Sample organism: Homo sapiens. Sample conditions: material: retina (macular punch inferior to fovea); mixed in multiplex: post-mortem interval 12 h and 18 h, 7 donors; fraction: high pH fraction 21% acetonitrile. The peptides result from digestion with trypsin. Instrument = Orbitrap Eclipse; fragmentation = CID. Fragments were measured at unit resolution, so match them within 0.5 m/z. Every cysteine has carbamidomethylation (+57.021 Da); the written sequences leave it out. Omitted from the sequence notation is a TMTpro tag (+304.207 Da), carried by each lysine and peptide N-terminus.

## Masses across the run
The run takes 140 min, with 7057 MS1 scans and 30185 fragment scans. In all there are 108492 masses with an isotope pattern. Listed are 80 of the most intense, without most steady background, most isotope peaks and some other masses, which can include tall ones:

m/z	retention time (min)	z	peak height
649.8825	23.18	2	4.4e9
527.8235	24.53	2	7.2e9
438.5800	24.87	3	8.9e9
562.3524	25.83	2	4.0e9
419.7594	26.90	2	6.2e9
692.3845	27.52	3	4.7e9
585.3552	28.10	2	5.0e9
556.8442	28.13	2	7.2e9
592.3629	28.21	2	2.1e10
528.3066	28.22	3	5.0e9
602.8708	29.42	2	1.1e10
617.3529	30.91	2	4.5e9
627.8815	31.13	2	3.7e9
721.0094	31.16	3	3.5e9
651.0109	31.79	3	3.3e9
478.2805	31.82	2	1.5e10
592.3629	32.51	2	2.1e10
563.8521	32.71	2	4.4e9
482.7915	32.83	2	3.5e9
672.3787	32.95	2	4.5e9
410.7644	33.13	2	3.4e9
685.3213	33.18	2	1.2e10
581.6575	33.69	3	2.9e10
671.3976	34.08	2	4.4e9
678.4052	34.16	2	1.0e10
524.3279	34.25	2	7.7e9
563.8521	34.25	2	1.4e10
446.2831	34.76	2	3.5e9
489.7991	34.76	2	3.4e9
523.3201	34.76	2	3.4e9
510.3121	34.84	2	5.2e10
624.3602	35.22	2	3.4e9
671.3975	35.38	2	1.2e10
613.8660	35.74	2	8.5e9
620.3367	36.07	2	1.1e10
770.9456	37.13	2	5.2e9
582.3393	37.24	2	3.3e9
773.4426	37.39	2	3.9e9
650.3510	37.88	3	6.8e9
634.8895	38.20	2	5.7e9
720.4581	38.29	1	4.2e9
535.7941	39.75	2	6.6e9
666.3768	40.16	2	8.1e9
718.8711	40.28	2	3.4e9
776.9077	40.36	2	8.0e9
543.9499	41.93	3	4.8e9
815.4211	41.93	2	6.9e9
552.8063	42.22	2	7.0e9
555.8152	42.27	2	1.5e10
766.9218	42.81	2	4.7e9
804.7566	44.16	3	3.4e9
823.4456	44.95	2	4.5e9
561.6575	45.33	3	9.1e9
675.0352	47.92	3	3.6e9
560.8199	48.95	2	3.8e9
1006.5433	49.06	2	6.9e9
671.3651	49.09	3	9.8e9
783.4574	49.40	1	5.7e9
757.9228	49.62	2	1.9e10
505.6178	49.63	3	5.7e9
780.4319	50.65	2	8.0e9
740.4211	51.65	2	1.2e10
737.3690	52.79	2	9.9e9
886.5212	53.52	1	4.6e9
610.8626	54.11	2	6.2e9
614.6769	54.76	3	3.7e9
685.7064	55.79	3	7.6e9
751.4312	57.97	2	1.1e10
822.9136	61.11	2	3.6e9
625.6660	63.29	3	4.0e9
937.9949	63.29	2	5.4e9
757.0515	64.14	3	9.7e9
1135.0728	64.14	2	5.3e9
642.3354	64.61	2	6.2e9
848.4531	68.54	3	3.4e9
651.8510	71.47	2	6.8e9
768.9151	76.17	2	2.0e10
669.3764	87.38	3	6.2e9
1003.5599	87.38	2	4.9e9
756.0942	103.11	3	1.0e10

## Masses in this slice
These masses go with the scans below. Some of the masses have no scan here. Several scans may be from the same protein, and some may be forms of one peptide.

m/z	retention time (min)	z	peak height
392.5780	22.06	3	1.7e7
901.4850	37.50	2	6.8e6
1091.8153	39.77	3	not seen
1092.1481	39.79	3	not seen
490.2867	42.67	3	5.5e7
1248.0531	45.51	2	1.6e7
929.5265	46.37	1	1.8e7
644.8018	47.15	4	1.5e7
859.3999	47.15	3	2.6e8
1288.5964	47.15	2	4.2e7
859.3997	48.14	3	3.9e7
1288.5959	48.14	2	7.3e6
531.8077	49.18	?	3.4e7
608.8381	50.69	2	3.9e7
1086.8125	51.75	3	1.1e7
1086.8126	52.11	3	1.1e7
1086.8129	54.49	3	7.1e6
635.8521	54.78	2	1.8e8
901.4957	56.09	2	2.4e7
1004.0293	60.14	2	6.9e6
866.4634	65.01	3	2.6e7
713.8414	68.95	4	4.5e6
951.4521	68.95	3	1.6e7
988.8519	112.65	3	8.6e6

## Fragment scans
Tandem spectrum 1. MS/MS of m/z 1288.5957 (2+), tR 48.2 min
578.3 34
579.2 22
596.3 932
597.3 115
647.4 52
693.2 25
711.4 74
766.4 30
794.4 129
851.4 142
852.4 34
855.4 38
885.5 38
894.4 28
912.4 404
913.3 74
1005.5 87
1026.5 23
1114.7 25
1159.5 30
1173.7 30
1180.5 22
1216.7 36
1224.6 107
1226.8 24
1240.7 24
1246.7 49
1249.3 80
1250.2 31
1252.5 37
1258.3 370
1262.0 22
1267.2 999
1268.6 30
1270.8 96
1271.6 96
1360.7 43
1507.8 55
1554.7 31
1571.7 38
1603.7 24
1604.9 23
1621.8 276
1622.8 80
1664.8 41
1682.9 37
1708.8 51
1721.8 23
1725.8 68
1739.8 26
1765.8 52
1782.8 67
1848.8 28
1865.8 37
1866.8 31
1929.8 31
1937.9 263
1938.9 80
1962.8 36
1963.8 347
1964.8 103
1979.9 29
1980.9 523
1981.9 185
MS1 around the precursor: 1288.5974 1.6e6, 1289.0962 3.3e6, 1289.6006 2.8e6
Sequences that fit:
1. GGGGNFGPGPGSNFR(+0.98)GGSDGYGSGR [probable, 90%]
Source protein: Heterogeneous nuclear ribonucleoproteins A2/B1 (HNRNPA2B1, P22626)
Annotated peaks: 578.3 y6-18, 596.3 y6, 597.3 y6 M+1, 647.4 b5, 693.2 y7-18, 711.4 y7, 766.4 a6, 794.4 b6, 851.4 b7, 852.4 b7 M+1, 855.4 y9, 894.4 y10-18, 912.4 y10, 913.3 y10 M+1, 1005.5 b9, 1159.5 b11, 1216.7 y12, 1246.7 b12, 1360.7 b13, 1507.8 b14, 1554.7 y16-17, 1571.7 y16, 1664.8 b15, 1708.8 y18-17, 1721.8 b16, 1725.8 y18, 1765.8 y19-17, 1782.8 y19, 1848.8 b18-17, 1865.8 b18, 1866.8 b18 M+1, 1929.8 y20, 1962.8 b19-18, 1963.8 b19-17, 1964.8 b19-17 M+1, 1980.9 b19, 1981.9 b19 M+1

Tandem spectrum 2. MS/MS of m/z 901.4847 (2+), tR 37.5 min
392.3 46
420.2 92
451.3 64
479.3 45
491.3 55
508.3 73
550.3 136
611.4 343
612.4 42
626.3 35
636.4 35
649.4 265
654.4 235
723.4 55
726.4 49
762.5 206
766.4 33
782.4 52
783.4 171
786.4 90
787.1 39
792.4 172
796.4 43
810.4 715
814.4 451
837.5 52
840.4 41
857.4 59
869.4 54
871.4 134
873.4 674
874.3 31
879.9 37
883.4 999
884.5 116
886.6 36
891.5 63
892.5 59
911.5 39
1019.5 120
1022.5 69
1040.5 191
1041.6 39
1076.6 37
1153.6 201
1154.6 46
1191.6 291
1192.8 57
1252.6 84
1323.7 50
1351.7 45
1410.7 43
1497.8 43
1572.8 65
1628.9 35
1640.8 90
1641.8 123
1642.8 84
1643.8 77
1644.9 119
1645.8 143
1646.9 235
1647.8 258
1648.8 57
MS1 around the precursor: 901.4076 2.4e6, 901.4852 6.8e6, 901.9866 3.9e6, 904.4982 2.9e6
Sequences that fit:
1. SSAVIEQGDCK [confident, 99%]
Source protein: PH-interacting protein (PHIP, Q8WWQ0)
Annotated peaks: 392.3 b1, 479.3 b2, 550.3 b3, 611.4 y2, 612.4 y2 M+1, 649.4 b4, 726.4 y3, 762.5 b5, 766.4 y4-17, 783.4 y4, 873.4 b6-18, 874.3 b6-18 M+1, 891.5 b6, 911.5 y5, 1019.5 b7, 1022.5 y6-18, 1040.5 y6, 1041.6 y6 M+1, 1076.6 b8, 1153.6 y7, 1154.6 y7 M+1, 1191.6 b9, 1192.8 b9 M+1, 1252.6 y8, 1323.7 y9, 1351.7 b10, 1410.7 y10

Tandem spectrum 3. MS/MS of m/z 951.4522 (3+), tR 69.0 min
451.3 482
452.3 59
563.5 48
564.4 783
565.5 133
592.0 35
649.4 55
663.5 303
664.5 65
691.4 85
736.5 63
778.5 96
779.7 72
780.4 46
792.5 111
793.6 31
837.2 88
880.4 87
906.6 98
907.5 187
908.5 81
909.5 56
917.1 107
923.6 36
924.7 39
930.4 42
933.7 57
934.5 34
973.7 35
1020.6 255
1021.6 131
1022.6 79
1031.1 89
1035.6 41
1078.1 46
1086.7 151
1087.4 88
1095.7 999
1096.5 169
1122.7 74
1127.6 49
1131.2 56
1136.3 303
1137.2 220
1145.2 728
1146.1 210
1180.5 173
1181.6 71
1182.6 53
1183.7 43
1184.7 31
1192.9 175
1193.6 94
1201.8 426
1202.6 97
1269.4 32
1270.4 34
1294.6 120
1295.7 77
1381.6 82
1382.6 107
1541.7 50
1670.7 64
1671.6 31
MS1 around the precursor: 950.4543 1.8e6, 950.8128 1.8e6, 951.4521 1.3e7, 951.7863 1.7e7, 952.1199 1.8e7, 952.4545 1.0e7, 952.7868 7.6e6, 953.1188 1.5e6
Sequences that fit:
1. GTWEELCNSCEM(+15.99)ENEVLK [confident, 99%]
Source protein: Fatty acid CoA ligase Acsl3 (ACSL3, O95573)
Annotated peaks: 451.3 y1, 452.3 y1 M+1, 564.4 y2, 565.5 y2 M+1, 592.0 y7^2+, 649.4 b3, 663.5 y3, 664.5 y3 M+1, 691.4 b9^2+, 736.5 y9^2+, 778.5 b4, 792.5 y4, 793.6 y4 M+1, 837.2 y11^2+, 906.6 y5, 907.5 b5, 908.5 b5 M+1, 917.1 y12^2+, 973.7 y13^2+, 1020.6 b6, 1021.6 b6 M+1, 1031.1 b14^2+, 1035.6 y6, 1086.7 b15-18^2+, 1095.7 b15^2+, 1136.3 b16-18^2+, 1145.2 b16^2+, 1180.5 b7, 1181.6 b7 M+1, 1201.8 b17^2+, 1294.6 b8, 1295.7 b8 M+1, 1381.6 b9, 1541.7 b10, 1670.7 b11, 1671.6 b11 M+1

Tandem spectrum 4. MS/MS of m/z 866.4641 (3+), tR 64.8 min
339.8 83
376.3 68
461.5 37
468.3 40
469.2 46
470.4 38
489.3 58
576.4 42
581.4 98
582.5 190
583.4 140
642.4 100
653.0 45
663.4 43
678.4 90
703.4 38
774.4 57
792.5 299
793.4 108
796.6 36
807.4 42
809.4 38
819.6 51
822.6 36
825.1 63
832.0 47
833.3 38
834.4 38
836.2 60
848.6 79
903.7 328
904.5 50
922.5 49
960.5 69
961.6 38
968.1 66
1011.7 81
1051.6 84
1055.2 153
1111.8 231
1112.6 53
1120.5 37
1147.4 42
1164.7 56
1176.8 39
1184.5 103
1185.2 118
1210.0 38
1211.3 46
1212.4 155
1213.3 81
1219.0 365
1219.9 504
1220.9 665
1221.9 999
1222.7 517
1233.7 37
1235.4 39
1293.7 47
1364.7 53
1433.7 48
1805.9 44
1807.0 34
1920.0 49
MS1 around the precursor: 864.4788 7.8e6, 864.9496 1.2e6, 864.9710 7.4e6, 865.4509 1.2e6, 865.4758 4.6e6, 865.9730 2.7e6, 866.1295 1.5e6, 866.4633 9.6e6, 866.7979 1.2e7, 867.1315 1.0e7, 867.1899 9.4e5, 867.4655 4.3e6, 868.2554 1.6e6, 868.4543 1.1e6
Sequences that fit:
1. ALSSEPACLAEIEEDKAR [confident, 99%]
Source protein: DNA-dependent protein kinase catalytic subunit (PRKDC, P78527)
Annotated peaks: 339.8 y3^2+, 376.3 b1, 489.3 b2, 576.4 b3, 653.0 b10^2+, 663.4 b4, 678.4 y3, 792.5 b5, 819.6 y11^2+, 903.7 y13^2+, 922.5 y5, 960.5 b7, 961.6 b7 M+1, 968.1 y14^2+, 1011.7 y15^2+, 1051.6 y6, 1055.2 y16^2+, 1111.8 y17^2+, 1120.5 b8, 1164.7 y7, 1176.8 b16^2+, 1212.4 b17^2+, 1233.7 b9, 1293.7 y8, 1364.7 y9, 1433.7 b11, 1805.9 y13, 1807.0 y13 M+1, 1920.0 b15

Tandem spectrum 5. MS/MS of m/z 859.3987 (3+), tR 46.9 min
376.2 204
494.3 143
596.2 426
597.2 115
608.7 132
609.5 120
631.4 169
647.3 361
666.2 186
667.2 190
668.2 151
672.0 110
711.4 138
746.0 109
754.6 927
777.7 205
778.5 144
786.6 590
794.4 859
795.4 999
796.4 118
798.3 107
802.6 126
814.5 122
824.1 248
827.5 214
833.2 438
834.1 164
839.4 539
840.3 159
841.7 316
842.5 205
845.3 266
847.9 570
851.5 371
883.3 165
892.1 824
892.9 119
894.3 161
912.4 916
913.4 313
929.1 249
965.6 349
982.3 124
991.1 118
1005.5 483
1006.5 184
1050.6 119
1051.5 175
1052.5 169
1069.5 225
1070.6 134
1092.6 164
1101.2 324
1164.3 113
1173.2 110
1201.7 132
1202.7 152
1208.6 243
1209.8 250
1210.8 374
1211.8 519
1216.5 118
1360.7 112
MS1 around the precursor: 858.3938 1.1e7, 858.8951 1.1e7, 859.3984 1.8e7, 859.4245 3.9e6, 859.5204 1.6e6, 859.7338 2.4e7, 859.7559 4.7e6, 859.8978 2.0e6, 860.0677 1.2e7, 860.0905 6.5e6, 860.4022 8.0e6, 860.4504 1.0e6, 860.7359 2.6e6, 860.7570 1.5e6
The same neutral mass as scan 1, in a different charge state. Shared peaks include that scan's b6, b7, b9, b13, y6, y7, y10 and y12.
Sequences that fit:
1. GGGGNFGPGPGSNFR(+0.98)GGSDGYGSGR [probable, 85%]
Source protein: Heterogeneous nuclear ribonucleoproteins A2/B1 (HNRNPA2B1, P22626)
Annotated peaks: 376.2 y4, 596.2 y6, 597.2 y6 M+1, 608.7 y12^2+, 647.3 b5, 672.0 b13-18^2+, 711.4 y7, 754.6 b14^2+, 786.6 y16^2+, 794.4 b6, 798.3 y8, 824.1 b15-18^2+, 833.2 b15^2+, 851.5 b7, 892.1 y19^2+, 912.4 y10, 913.4 y10 M+1, 965.6 y20^2+, 991.1 b19^2+, 1005.5 b9, 1006.5 b9 M+1, 1069.5 y11, 1070.6 y11 M+1, 1101.2 b21^2+, 1164.3 b23-18^2+, 1173.2 b23^2+, 1201.7 b24^2+, 1216.5 y12, 1360.7 b13

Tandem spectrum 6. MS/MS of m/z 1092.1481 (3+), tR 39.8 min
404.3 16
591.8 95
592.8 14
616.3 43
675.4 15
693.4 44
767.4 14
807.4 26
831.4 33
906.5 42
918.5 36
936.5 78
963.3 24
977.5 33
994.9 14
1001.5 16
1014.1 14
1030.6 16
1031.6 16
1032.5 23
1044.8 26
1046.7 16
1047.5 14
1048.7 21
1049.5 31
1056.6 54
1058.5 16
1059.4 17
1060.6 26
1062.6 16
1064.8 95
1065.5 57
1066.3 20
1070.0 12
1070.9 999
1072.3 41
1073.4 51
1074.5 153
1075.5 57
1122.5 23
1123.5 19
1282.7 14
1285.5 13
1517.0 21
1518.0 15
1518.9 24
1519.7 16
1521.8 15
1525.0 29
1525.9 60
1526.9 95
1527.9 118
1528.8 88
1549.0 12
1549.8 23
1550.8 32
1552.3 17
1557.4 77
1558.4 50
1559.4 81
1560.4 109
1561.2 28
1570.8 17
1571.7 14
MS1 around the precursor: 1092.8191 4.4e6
Sequences that fit:
1. SGNFGGSRN(+0.98)M(+15.99)GGPYGGGNYGPGGSGGSGGYGGR as its M+1 isotope [possible, 50%]
2. SGNFGGSRNM(+15.99)GGPYGGGN(+0.98)YGPGGSGGSGGYGGR as its M+1 isotope [unlikely, 35%]
Source protein: Heterogeneous nuclear ribonucleoproteins A2/B1 (HNRNPA2B1, P22626)
Annotated peaks, assuming the first: 591.8 b9^2+, 807.4 b6-17, 1049.5 b8-18, 1065.5 y13, 1066.3 y13 M+1, 1122.5 y14, 1123.5 y14 M+1

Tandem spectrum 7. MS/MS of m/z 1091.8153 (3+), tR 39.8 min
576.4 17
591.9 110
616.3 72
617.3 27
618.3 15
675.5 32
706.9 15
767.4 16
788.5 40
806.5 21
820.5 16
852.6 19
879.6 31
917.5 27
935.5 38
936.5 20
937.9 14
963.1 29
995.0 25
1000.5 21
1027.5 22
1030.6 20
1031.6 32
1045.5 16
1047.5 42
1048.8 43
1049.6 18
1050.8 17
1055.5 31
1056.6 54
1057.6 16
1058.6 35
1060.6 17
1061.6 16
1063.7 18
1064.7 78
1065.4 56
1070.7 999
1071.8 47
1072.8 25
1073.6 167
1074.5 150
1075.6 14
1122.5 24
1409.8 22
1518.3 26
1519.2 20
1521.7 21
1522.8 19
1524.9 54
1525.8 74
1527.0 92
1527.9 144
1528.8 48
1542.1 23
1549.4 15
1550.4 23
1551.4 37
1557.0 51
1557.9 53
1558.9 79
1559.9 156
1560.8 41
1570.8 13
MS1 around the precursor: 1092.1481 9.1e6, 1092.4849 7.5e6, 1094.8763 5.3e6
Sequences that fit:
1. SGNFGGSRN(+0.98)M(+15.99)GGPYGGGNYGPGGSGGSGGYGGR [possible, 45%]
2. SGN(+0.98)FGGSRNM(+15.99)GGPYGGGNYGPGGSGGSGGYGGR [unlikely, 20%]
3. SGNFGGSRN(+0.98)MGGP(+15.99)YGGGNYGPGGSGGSGGYGGR [unlikely, 15%]
Source protein: Heterogeneous nuclear ribonucleoproteins A2/B1 (HNRNPA2B1, P22626), if the peptide is right
Annotated peaks, assuming the first: 591.9 b9^2+, 995.0 b18^2+, 1047.5 y13-18, 1065.4 y13, 1122.5 y14, 1521.7 b31^2+, 1550.4 b32^2+

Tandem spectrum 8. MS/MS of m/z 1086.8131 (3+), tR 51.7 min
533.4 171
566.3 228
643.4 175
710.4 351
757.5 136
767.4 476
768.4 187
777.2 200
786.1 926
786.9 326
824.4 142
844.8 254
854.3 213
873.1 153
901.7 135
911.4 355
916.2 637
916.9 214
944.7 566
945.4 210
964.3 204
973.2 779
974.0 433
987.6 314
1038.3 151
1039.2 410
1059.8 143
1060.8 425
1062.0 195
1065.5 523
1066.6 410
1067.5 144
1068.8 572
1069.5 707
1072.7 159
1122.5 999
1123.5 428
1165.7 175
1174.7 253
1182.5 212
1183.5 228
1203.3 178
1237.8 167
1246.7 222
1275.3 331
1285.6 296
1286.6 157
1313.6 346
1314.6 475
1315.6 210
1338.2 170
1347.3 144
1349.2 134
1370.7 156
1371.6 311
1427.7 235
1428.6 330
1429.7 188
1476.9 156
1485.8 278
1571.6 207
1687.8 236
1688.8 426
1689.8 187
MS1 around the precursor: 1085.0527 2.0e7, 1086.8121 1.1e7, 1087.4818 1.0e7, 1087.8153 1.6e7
Sequences that fit:
1. SGN(+0.98)FGGSR(+0.98)NMGGPYGGGNYGPGGSGGSGGYGGR [likely, 80%]
2. SGNFGGSR(+0.98)NMGGPYGGGN(+0.98)YGPGGSGGSGGYGGR [unlikely, 10%]
3. SGNFGGSR(+0.98)N(+0.98)MGGPYGGGNYGPGGSGGSGGYGGR [unlikely, 5%]
Source protein: Heterogeneous nuclear ribonucleoproteins A2/B1 (HNRNPA2B1, P22626)
Annotated peaks, assuming the first: 533.4 y13^2+, 566.3 y6, 643.4 y15^2+, 710.4 y8, 757.5 y18^2+, 767.4 y9, 786.1 y19^2+, 854.3 y10, 911.4 y11, 916.2 y21^2+, 944.7 y22^2+, 973.2 y23^2+, 987.6 b18^2+, 1038.3 y24^2+, 1065.5 y13, 1066.6 y13 M+1, 1068.8 b19^2+, 1069.5 b8, 1122.5 y14, 1123.5 y14 M+1, 1174.7 b22^2+, 1183.5 b9, 1203.3 b23^2+, 1246.7 b24^2+, 1275.3 b25^2+, 1285.6 y15, 1286.6 y15 M+1, 1314.6 b10, 1315.6 b10 M+1, 1338.2 b27-18^2+, 1347.3 b27^2+, 1371.6 b11, 1428.6 b12, 1429.7 b12 M+1, 1476.9 b30-18^2+, 1485.8 b30^2+, 1688.8 b14, 1689.8 b14 M+1

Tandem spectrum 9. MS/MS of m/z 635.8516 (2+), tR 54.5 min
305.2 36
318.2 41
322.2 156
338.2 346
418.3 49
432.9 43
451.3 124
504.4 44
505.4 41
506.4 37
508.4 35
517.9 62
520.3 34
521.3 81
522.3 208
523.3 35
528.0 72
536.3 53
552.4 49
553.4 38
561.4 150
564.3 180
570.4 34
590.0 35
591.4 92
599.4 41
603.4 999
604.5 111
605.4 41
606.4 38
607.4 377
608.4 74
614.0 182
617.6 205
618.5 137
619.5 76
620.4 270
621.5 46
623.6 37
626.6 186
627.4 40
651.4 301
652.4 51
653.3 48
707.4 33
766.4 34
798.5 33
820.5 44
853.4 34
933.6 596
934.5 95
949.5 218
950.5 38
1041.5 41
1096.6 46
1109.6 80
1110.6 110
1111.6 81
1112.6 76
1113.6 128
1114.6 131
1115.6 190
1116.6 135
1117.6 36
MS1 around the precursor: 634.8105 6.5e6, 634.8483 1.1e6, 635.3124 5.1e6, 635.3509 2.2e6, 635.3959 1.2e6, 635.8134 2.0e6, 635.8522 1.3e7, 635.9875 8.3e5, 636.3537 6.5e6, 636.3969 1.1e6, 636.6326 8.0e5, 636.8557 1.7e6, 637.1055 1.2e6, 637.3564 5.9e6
Sequences that fit:
1. SLN(+0.98)SIEFR [confident, 98%]
Source protein: DNA-dependent protein kinase catalytic subunit (PRKDC, P78527)
Annotated peaks: 305.2 y2-17, 322.2 y2, 451.3 y3, 564.3 y4, 603.4 b3-17, 604.5 b3-17 M+1, 620.4 b3, 621.5 b3 M+1, 651.4 y5, 652.4 y5 M+1, 707.4 b4, 766.4 y6, 820.5 b5, 949.5 b6, 950.5 b6 M+1, 1096.6 b7

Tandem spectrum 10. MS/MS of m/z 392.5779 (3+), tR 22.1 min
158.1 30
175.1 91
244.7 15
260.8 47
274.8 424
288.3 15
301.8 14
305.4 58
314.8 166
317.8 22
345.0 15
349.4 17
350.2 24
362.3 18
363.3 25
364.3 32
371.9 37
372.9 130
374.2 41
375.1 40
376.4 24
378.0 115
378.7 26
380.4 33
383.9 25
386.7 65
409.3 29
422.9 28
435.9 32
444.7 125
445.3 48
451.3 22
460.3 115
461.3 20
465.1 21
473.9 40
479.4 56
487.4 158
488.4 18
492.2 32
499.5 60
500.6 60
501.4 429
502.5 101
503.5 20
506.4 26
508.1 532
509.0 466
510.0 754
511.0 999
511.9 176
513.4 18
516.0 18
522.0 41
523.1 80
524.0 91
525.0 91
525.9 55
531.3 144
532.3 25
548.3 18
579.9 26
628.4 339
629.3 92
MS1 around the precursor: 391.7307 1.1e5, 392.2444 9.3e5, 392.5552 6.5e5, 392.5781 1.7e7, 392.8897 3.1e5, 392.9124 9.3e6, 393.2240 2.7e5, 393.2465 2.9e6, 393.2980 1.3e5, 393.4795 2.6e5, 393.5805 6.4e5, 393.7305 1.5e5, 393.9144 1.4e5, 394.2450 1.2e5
Sequences that fit:
1. SRPAATLR [probable, 95%]
Source protein: Cell adhesion molecule 4 (CADM4, Q8NFZ8)
Annotated peaks: 175.1 y1, 274.8 b2^2+, 314.8 y6^2+, 364.3 a1, 444.7 b6^2+, 460.3 y4, 461.3 y4 M+1, 501.4 b7^2+, 531.3 y5, 532.3 y5 M+1, 628.4 y6, 629.3 y6 M+1

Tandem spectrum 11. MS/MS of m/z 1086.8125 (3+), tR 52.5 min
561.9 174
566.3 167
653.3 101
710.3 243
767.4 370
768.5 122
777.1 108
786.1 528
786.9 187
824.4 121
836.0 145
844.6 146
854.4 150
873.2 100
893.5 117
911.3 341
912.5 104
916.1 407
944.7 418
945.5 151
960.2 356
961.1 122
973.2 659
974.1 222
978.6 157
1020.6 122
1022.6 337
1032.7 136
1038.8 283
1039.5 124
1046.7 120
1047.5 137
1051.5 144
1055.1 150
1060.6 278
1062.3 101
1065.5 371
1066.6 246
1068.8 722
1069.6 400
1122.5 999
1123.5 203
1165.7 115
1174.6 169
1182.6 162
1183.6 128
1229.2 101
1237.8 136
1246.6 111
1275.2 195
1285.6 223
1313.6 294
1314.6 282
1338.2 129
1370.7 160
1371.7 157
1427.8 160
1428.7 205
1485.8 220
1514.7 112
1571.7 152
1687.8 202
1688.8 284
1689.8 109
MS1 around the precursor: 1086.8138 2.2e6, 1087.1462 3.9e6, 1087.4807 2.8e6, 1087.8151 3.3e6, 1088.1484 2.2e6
Sequences that fit:
1. SGN(+0.98)FGGSR(+0.98)NMGGPYGGGNYGPGGSGGSGGYGGR [probable, 95%]
Source protein: Heterogeneous nuclear ribonucleoproteins A2/B1 (HNRNPA2B1, P22626)
Annotated peaks: 561.9 y14^2+, 566.3 y6, 653.3 y7, 710.3 y8, 767.4 y9, 786.1 y19^2+, 854.4 y10, 911.3 y11, 916.1 y21^2+, 944.7 y22^2+, 973.2 y23^2+, 978.6 b18-18^2+, 1038.8 y24^2+, 1051.5 b8-18, 1065.5 y13, 1066.6 y13 M+1, 1068.8 b19^2+, 1122.5 y14, 1123.5 y14 M+1, 1174.6 b22^2+, 1285.6 y15, 1338.2 b27-18^2+, 1428.7 b12, 1485.8 b30^2+, 1688.8 b14, 1689.8 b14 M+1

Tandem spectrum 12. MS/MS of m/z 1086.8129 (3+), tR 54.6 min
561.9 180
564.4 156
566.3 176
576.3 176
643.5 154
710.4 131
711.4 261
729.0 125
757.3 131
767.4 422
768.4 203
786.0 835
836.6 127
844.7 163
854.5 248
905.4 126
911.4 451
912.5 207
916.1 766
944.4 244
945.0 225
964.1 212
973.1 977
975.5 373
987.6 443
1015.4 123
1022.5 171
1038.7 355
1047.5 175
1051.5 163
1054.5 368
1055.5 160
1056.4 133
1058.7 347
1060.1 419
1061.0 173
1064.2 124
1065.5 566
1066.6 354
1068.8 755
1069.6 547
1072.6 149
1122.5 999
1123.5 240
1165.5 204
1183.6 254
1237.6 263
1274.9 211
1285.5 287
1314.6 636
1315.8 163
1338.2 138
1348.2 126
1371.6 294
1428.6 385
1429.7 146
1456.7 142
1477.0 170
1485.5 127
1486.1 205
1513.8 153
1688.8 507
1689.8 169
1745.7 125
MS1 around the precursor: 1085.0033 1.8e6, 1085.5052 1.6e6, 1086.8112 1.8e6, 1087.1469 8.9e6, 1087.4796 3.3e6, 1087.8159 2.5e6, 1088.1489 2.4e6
Same precursor as scan 11, but 2 min later. Shared peaks include scan 11's y14, y14^2+, y15, y19^2+, y21^2+, y22^2+, y23^2+ and y24^2+.
Sequences that fit:
1. SGN(+0.98)FGGSR(+0.98)NMGGPYGGGNYGPGGSGGSGGYGGR [confident, 99%]
Source protein: Heterogeneous nuclear ribonucleoproteins A2/B1 (HNRNPA2B1, P22626)
Annotated peaks: 561.9 y14^2+, 564.4 b3, 566.3 y6, 643.5 y15^2+, 710.4 y8, 711.4 b4, 729.0 y17^2+, 757.3 y18^2+, 767.4 y9, 786.0 y19^2+, 854.5 y10, 911.4 y11, 916.1 y21^2+, 944.4 y22^2+, 964.1 y23-18^2+, 973.1 y23^2+, 987.6 b18^2+, 1038.7 y24^2+, 1047.5 y13-18, 1051.5 b8-18, 1060.1 b19-18^2+, 1065.5 y13, 1066.6 y13 M+1, 1068.8 b19^2+, 1069.6 b8, 1122.5 y14, 1123.5 y14 M+1, 1183.6 b9, 1274.9 y29^2+ or b25^2+, 1285.5 y15, 1314.6 b10, 1315.8 b10 M+1, 1338.2 b27-18^2+, 1348.2 y30^2+, 1371.6 b11, 1428.6 b12, 1429.7 b12 M+1, 1456.7 y17, 1486.1 b30^2+, 1688.8 b14, 1689.8 b14 M+1, 1745.7 b15

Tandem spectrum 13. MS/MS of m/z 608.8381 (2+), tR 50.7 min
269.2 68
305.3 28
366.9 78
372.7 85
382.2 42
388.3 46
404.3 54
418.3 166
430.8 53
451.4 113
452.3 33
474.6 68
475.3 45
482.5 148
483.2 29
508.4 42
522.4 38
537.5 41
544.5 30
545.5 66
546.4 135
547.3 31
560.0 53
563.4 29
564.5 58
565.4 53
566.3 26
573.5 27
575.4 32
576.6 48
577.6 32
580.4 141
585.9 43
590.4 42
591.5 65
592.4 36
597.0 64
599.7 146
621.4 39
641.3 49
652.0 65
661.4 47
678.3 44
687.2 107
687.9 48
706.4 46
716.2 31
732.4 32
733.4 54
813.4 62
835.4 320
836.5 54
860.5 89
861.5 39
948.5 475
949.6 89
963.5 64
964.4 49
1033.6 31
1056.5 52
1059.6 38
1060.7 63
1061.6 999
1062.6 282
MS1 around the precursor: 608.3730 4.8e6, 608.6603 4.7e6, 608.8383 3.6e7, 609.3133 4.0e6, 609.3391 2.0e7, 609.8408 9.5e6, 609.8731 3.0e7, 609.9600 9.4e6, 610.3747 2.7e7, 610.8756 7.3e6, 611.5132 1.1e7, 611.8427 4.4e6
Sequences that fit:
1. VAACELLH [confident, 99%]
Source protein: DNA-dependent protein kinase catalytic subunit (PRKDC, P78527)
Annotated peaks: 269.2 y2, 382.2 y3, 404.3 b1, 475.3 b2, 546.4 b3, 547.3 b3 M+1, 599.7 prec-18^2+, 706.4 b4, 813.4 y7, 835.4 b5, 836.5 b5 M+1, 948.5 b6, 949.6 b6 M+1, 1033.6 a7, 1061.6 b7, 1062.6 b7 M+1

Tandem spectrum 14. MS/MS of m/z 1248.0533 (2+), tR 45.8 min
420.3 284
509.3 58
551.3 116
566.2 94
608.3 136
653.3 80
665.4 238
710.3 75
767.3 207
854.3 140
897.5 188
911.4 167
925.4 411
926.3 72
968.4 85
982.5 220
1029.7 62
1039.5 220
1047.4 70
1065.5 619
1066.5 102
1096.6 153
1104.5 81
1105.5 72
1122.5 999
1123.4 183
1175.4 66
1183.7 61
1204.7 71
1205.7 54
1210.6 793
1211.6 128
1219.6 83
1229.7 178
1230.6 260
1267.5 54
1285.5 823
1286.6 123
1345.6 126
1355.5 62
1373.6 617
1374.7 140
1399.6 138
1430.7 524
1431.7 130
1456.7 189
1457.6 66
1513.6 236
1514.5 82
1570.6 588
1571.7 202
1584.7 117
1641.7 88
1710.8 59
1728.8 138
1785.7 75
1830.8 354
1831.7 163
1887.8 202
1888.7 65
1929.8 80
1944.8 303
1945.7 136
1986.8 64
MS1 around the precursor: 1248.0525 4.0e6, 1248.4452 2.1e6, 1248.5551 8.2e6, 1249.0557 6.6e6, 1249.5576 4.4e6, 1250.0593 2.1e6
Relative to scan 11, the neutral mass is about 763.32 Da lighter. Recurring here: scan 11's y7, y8, y9, y10, y11, y13, y14 and y15. Moved by the same mass: that scan's b12 to 665.4 (b4 here), b14 to 925.4 (b6 here).
Sequences that fit:
1. N(+0.98)MGGPYGGGNYGPGGSGGSGGYGGR [confident, 99%]
Source protein: Heterogeneous nuclear ribonucleoproteins A2/B1 (HNRNPA2B1, P22626)
Annotated peaks: 420.3 b1, 509.3 y5, 551.3 b2, 566.2 y6, 608.3 b3, 653.3 y7, 665.4 b4, 710.3 y8, 767.3 y9, 854.3 y10, 897.5 a6, 911.4 y11, 925.4 b6, 926.3 b6 M+1, 968.4 y12, 982.5 b7, 1029.7 y24-18^2+, 1039.5 b8, 1047.4 y13-18, 1065.5 y13, 1066.5 y13 M+1, 1096.6 b9, 1104.5 y14-18, 1122.5 y14, 1123.4 y14 M+1, 1210.6 b10, 1211.6 b10 M+1, 1267.5 y15-18, 1285.5 y15, 1286.6 y15 M+1, 1345.6 a11, 1355.5 b11-18, 1373.6 b11, 1374.7 b11 M+1, 1399.6 y16, 1430.7 b12, 1431.7 b12 M+1, 1456.7 y17, 1457.6 y17 M+1, 1513.6 y18, 1514.5 y18 M+1, 1570.6 y19, 1571.7 y19 M+1, 1584.7 b14, 1641.7 b15, 1710.8 b16-18, 1728.8 b16, 1785.7 b17, 1830.8 y21, 1831.7 y21 M+1, 1887.8 y22, 1888.7 y22 M+1, 1929.8 b19, 1944.8 y23, 1945.7 y23 M+1, 1986.8 b20

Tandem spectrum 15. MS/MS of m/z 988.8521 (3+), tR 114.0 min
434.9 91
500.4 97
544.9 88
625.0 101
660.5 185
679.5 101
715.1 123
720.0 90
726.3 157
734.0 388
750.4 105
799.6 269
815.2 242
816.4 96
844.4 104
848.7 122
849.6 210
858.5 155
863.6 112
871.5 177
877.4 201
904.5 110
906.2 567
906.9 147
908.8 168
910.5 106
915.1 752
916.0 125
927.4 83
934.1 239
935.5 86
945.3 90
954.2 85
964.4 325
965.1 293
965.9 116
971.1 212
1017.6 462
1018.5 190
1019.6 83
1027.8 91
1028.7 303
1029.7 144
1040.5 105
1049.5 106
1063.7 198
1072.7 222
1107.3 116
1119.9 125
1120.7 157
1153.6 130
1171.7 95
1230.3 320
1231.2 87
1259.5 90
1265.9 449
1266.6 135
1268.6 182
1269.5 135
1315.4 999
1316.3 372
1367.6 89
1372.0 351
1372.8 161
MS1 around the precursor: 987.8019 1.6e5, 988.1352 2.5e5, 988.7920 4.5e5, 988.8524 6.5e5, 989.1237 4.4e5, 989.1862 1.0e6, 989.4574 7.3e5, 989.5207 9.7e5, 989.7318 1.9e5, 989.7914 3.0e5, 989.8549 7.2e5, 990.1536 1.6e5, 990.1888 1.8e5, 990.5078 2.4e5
Sequences that fit:
1. TGPAATTLPDGAAAESLVESSEVAVIGF [possible, 60%]
Source protein: Protein disulfide-isomerase (P4HB, P07237), if the peptide is right
Annotated peaks: 750.4 b14^2+, 815.2 b15^2+, 849.6 b16-18^2+, 858.5 b16^2+, 904.5 b7, 906.2 b17-18^2+, 915.1 b17^2+, 964.4 b18^2+, 1017.6 b8, 1018.5 b8 M+1, 1028.7 b19^2+, 1063.7 b20-18^2+, 1072.7 b20^2+, 1171.7 b22-18^2+, 1230.3 b23^2+, 1265.9 b24^2+, 1268.6 b11-18, 1269.5 b11-18 M+1, 1315.4 b25^2+, 1372.0 b26^2+

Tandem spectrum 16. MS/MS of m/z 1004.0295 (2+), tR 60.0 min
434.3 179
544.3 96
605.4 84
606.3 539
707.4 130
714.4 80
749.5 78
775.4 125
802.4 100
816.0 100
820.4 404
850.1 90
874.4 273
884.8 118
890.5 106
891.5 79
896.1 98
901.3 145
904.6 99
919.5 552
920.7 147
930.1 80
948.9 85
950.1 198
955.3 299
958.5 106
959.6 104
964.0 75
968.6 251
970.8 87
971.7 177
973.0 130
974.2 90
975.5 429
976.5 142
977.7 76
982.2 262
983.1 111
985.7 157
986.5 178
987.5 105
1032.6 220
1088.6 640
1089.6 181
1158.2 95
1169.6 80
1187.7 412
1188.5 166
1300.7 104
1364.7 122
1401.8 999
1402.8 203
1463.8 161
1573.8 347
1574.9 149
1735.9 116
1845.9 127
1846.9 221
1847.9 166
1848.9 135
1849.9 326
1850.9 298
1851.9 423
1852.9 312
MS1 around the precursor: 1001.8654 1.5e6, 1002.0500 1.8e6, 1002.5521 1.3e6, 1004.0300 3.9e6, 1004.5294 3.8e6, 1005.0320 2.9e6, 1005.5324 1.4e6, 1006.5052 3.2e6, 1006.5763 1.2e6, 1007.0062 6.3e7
Sequences that fit:
1. EGDTLVLTCAVTGNPR [confident, 99%]
Source protein: Cell adhesion molecule 4 (CADM4, Q8NFZ8)
Annotated peaks: 434.3 b1, 544.3 y5, 606.3 b3, 707.4 b4, 714.4 y7, 802.4 b5-18, 820.4 b5, 874.4 y8, 919.5 b6, 920.7 b6 M+1, 958.5 y9-17, 975.5 y9, 976.5 y9 M+1, 1032.6 b7, 1088.6 y10, 1089.6 y10 M+1, 1169.6 y11-18, 1187.7 y11, 1188.5 y11 M+1, 1300.7 y12, 1364.7 b10, 1401.8 y13, 1402.8 y13 M+1, 1463.8 b11, 1573.8 y15, 1574.9 y15 M+1, 1735.9 b14

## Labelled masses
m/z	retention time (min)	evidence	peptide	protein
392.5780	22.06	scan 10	SRPAATLR	CADM4
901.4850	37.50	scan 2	SSAVIEQGDCK	PHIP
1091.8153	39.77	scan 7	SGNFGGSRN(+0.98)M(+15.99)GGPYGGGNYGPGGSGGSGGYGGR (only a guess)	HNRNPA2B1, if the peptide is right
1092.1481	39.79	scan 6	SGNFGGSRN(+0.98)M(+15.99)GGPYGGGNYGPGGSGGSGGYGGR as its M+1 isotope (uncertain)	HNRNPA2B1
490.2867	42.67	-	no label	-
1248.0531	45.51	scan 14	N(+0.98)MGGPYGGGNYGPGGSGGSGGYGGR	HNRNPA2B1
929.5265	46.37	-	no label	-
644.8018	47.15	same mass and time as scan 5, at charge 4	GGGGNFGPGPGSNFR(+0.98)GGSDGYGSGR	HNRNPA2B1
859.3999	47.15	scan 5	GGGGNFGPGPGSNFR(+0.98)GGSDGYGSGR	HNRNPA2B1
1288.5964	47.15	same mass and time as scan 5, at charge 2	GGGGNFGPGPGSNFR(+0.98)GGSDGYGSGR	HNRNPA2B1
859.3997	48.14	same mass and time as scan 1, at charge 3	GGGGNFGPGPGSNFR(+0.98)GGSDGYGSGR	HNRNPA2B1
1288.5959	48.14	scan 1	GGGGNFGPGPGSNFR(+0.98)GGSDGYGSGR	HNRNPA2B1
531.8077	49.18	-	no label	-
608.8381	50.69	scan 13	VAACELLH	PRKDC
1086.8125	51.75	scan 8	SGN(+0.98)FGGSR(+0.98)NMGGPYGGGNYGPGGSGGSGGYGGR (site uncertain)	HNRNPA2B1
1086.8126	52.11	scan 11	SGN(+0.98)FGGSR(+0.98)NMGGPYGGGNYGPGGSGGSGGYGGR	HNRNPA2B1
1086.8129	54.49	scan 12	SGN(+0.98)FGGSR(+0.98)NMGGPYGGGNYGPGGSGGSGGYGGR	HNRNPA2B1
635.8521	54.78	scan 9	SLN(+0.98)SIEFR	PRKDC
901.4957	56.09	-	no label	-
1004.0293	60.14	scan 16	EGDTLVLTCAVTGNPR	CADM4
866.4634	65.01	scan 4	ALSSEPACLAEIEEDKAR	PRKDC
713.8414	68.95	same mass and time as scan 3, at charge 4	GTWEELCNSCEM(+15.99)ENEVLK	ACSL3
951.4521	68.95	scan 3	GTWEELCNSCEM(+15.99)ENEVLK	ACSL3
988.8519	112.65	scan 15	TGPAATTLPDGAAAESLVESSEVAVIGF (uncertain)	P4HB, if the peptide is right

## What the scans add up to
- Scans 1, 5, 6, 8, 11, 12 and 14: 3 peptides of Heterogeneous nuclear ribonucleoproteins A2/B1 (HNRNPA2B1, P22626). These scans cover residues 214-238 and 318-350 of its 353 residues. Scan 7 may belong here too.
- Scans 4, 9 and 13: 3 peptides of DNA-dependent protein kinase catalytic subunit (PRKDC, P78527). These scans cover residues 72-79, 928-935 and 3340-3357 of its 4128 residues.
- Scans 10 and 16: 2 peptides of Cell adhesion molecule 4 (CADM4, Q8NFZ8). These scans cover residues 150-157 and 237-252 of its 388 residues.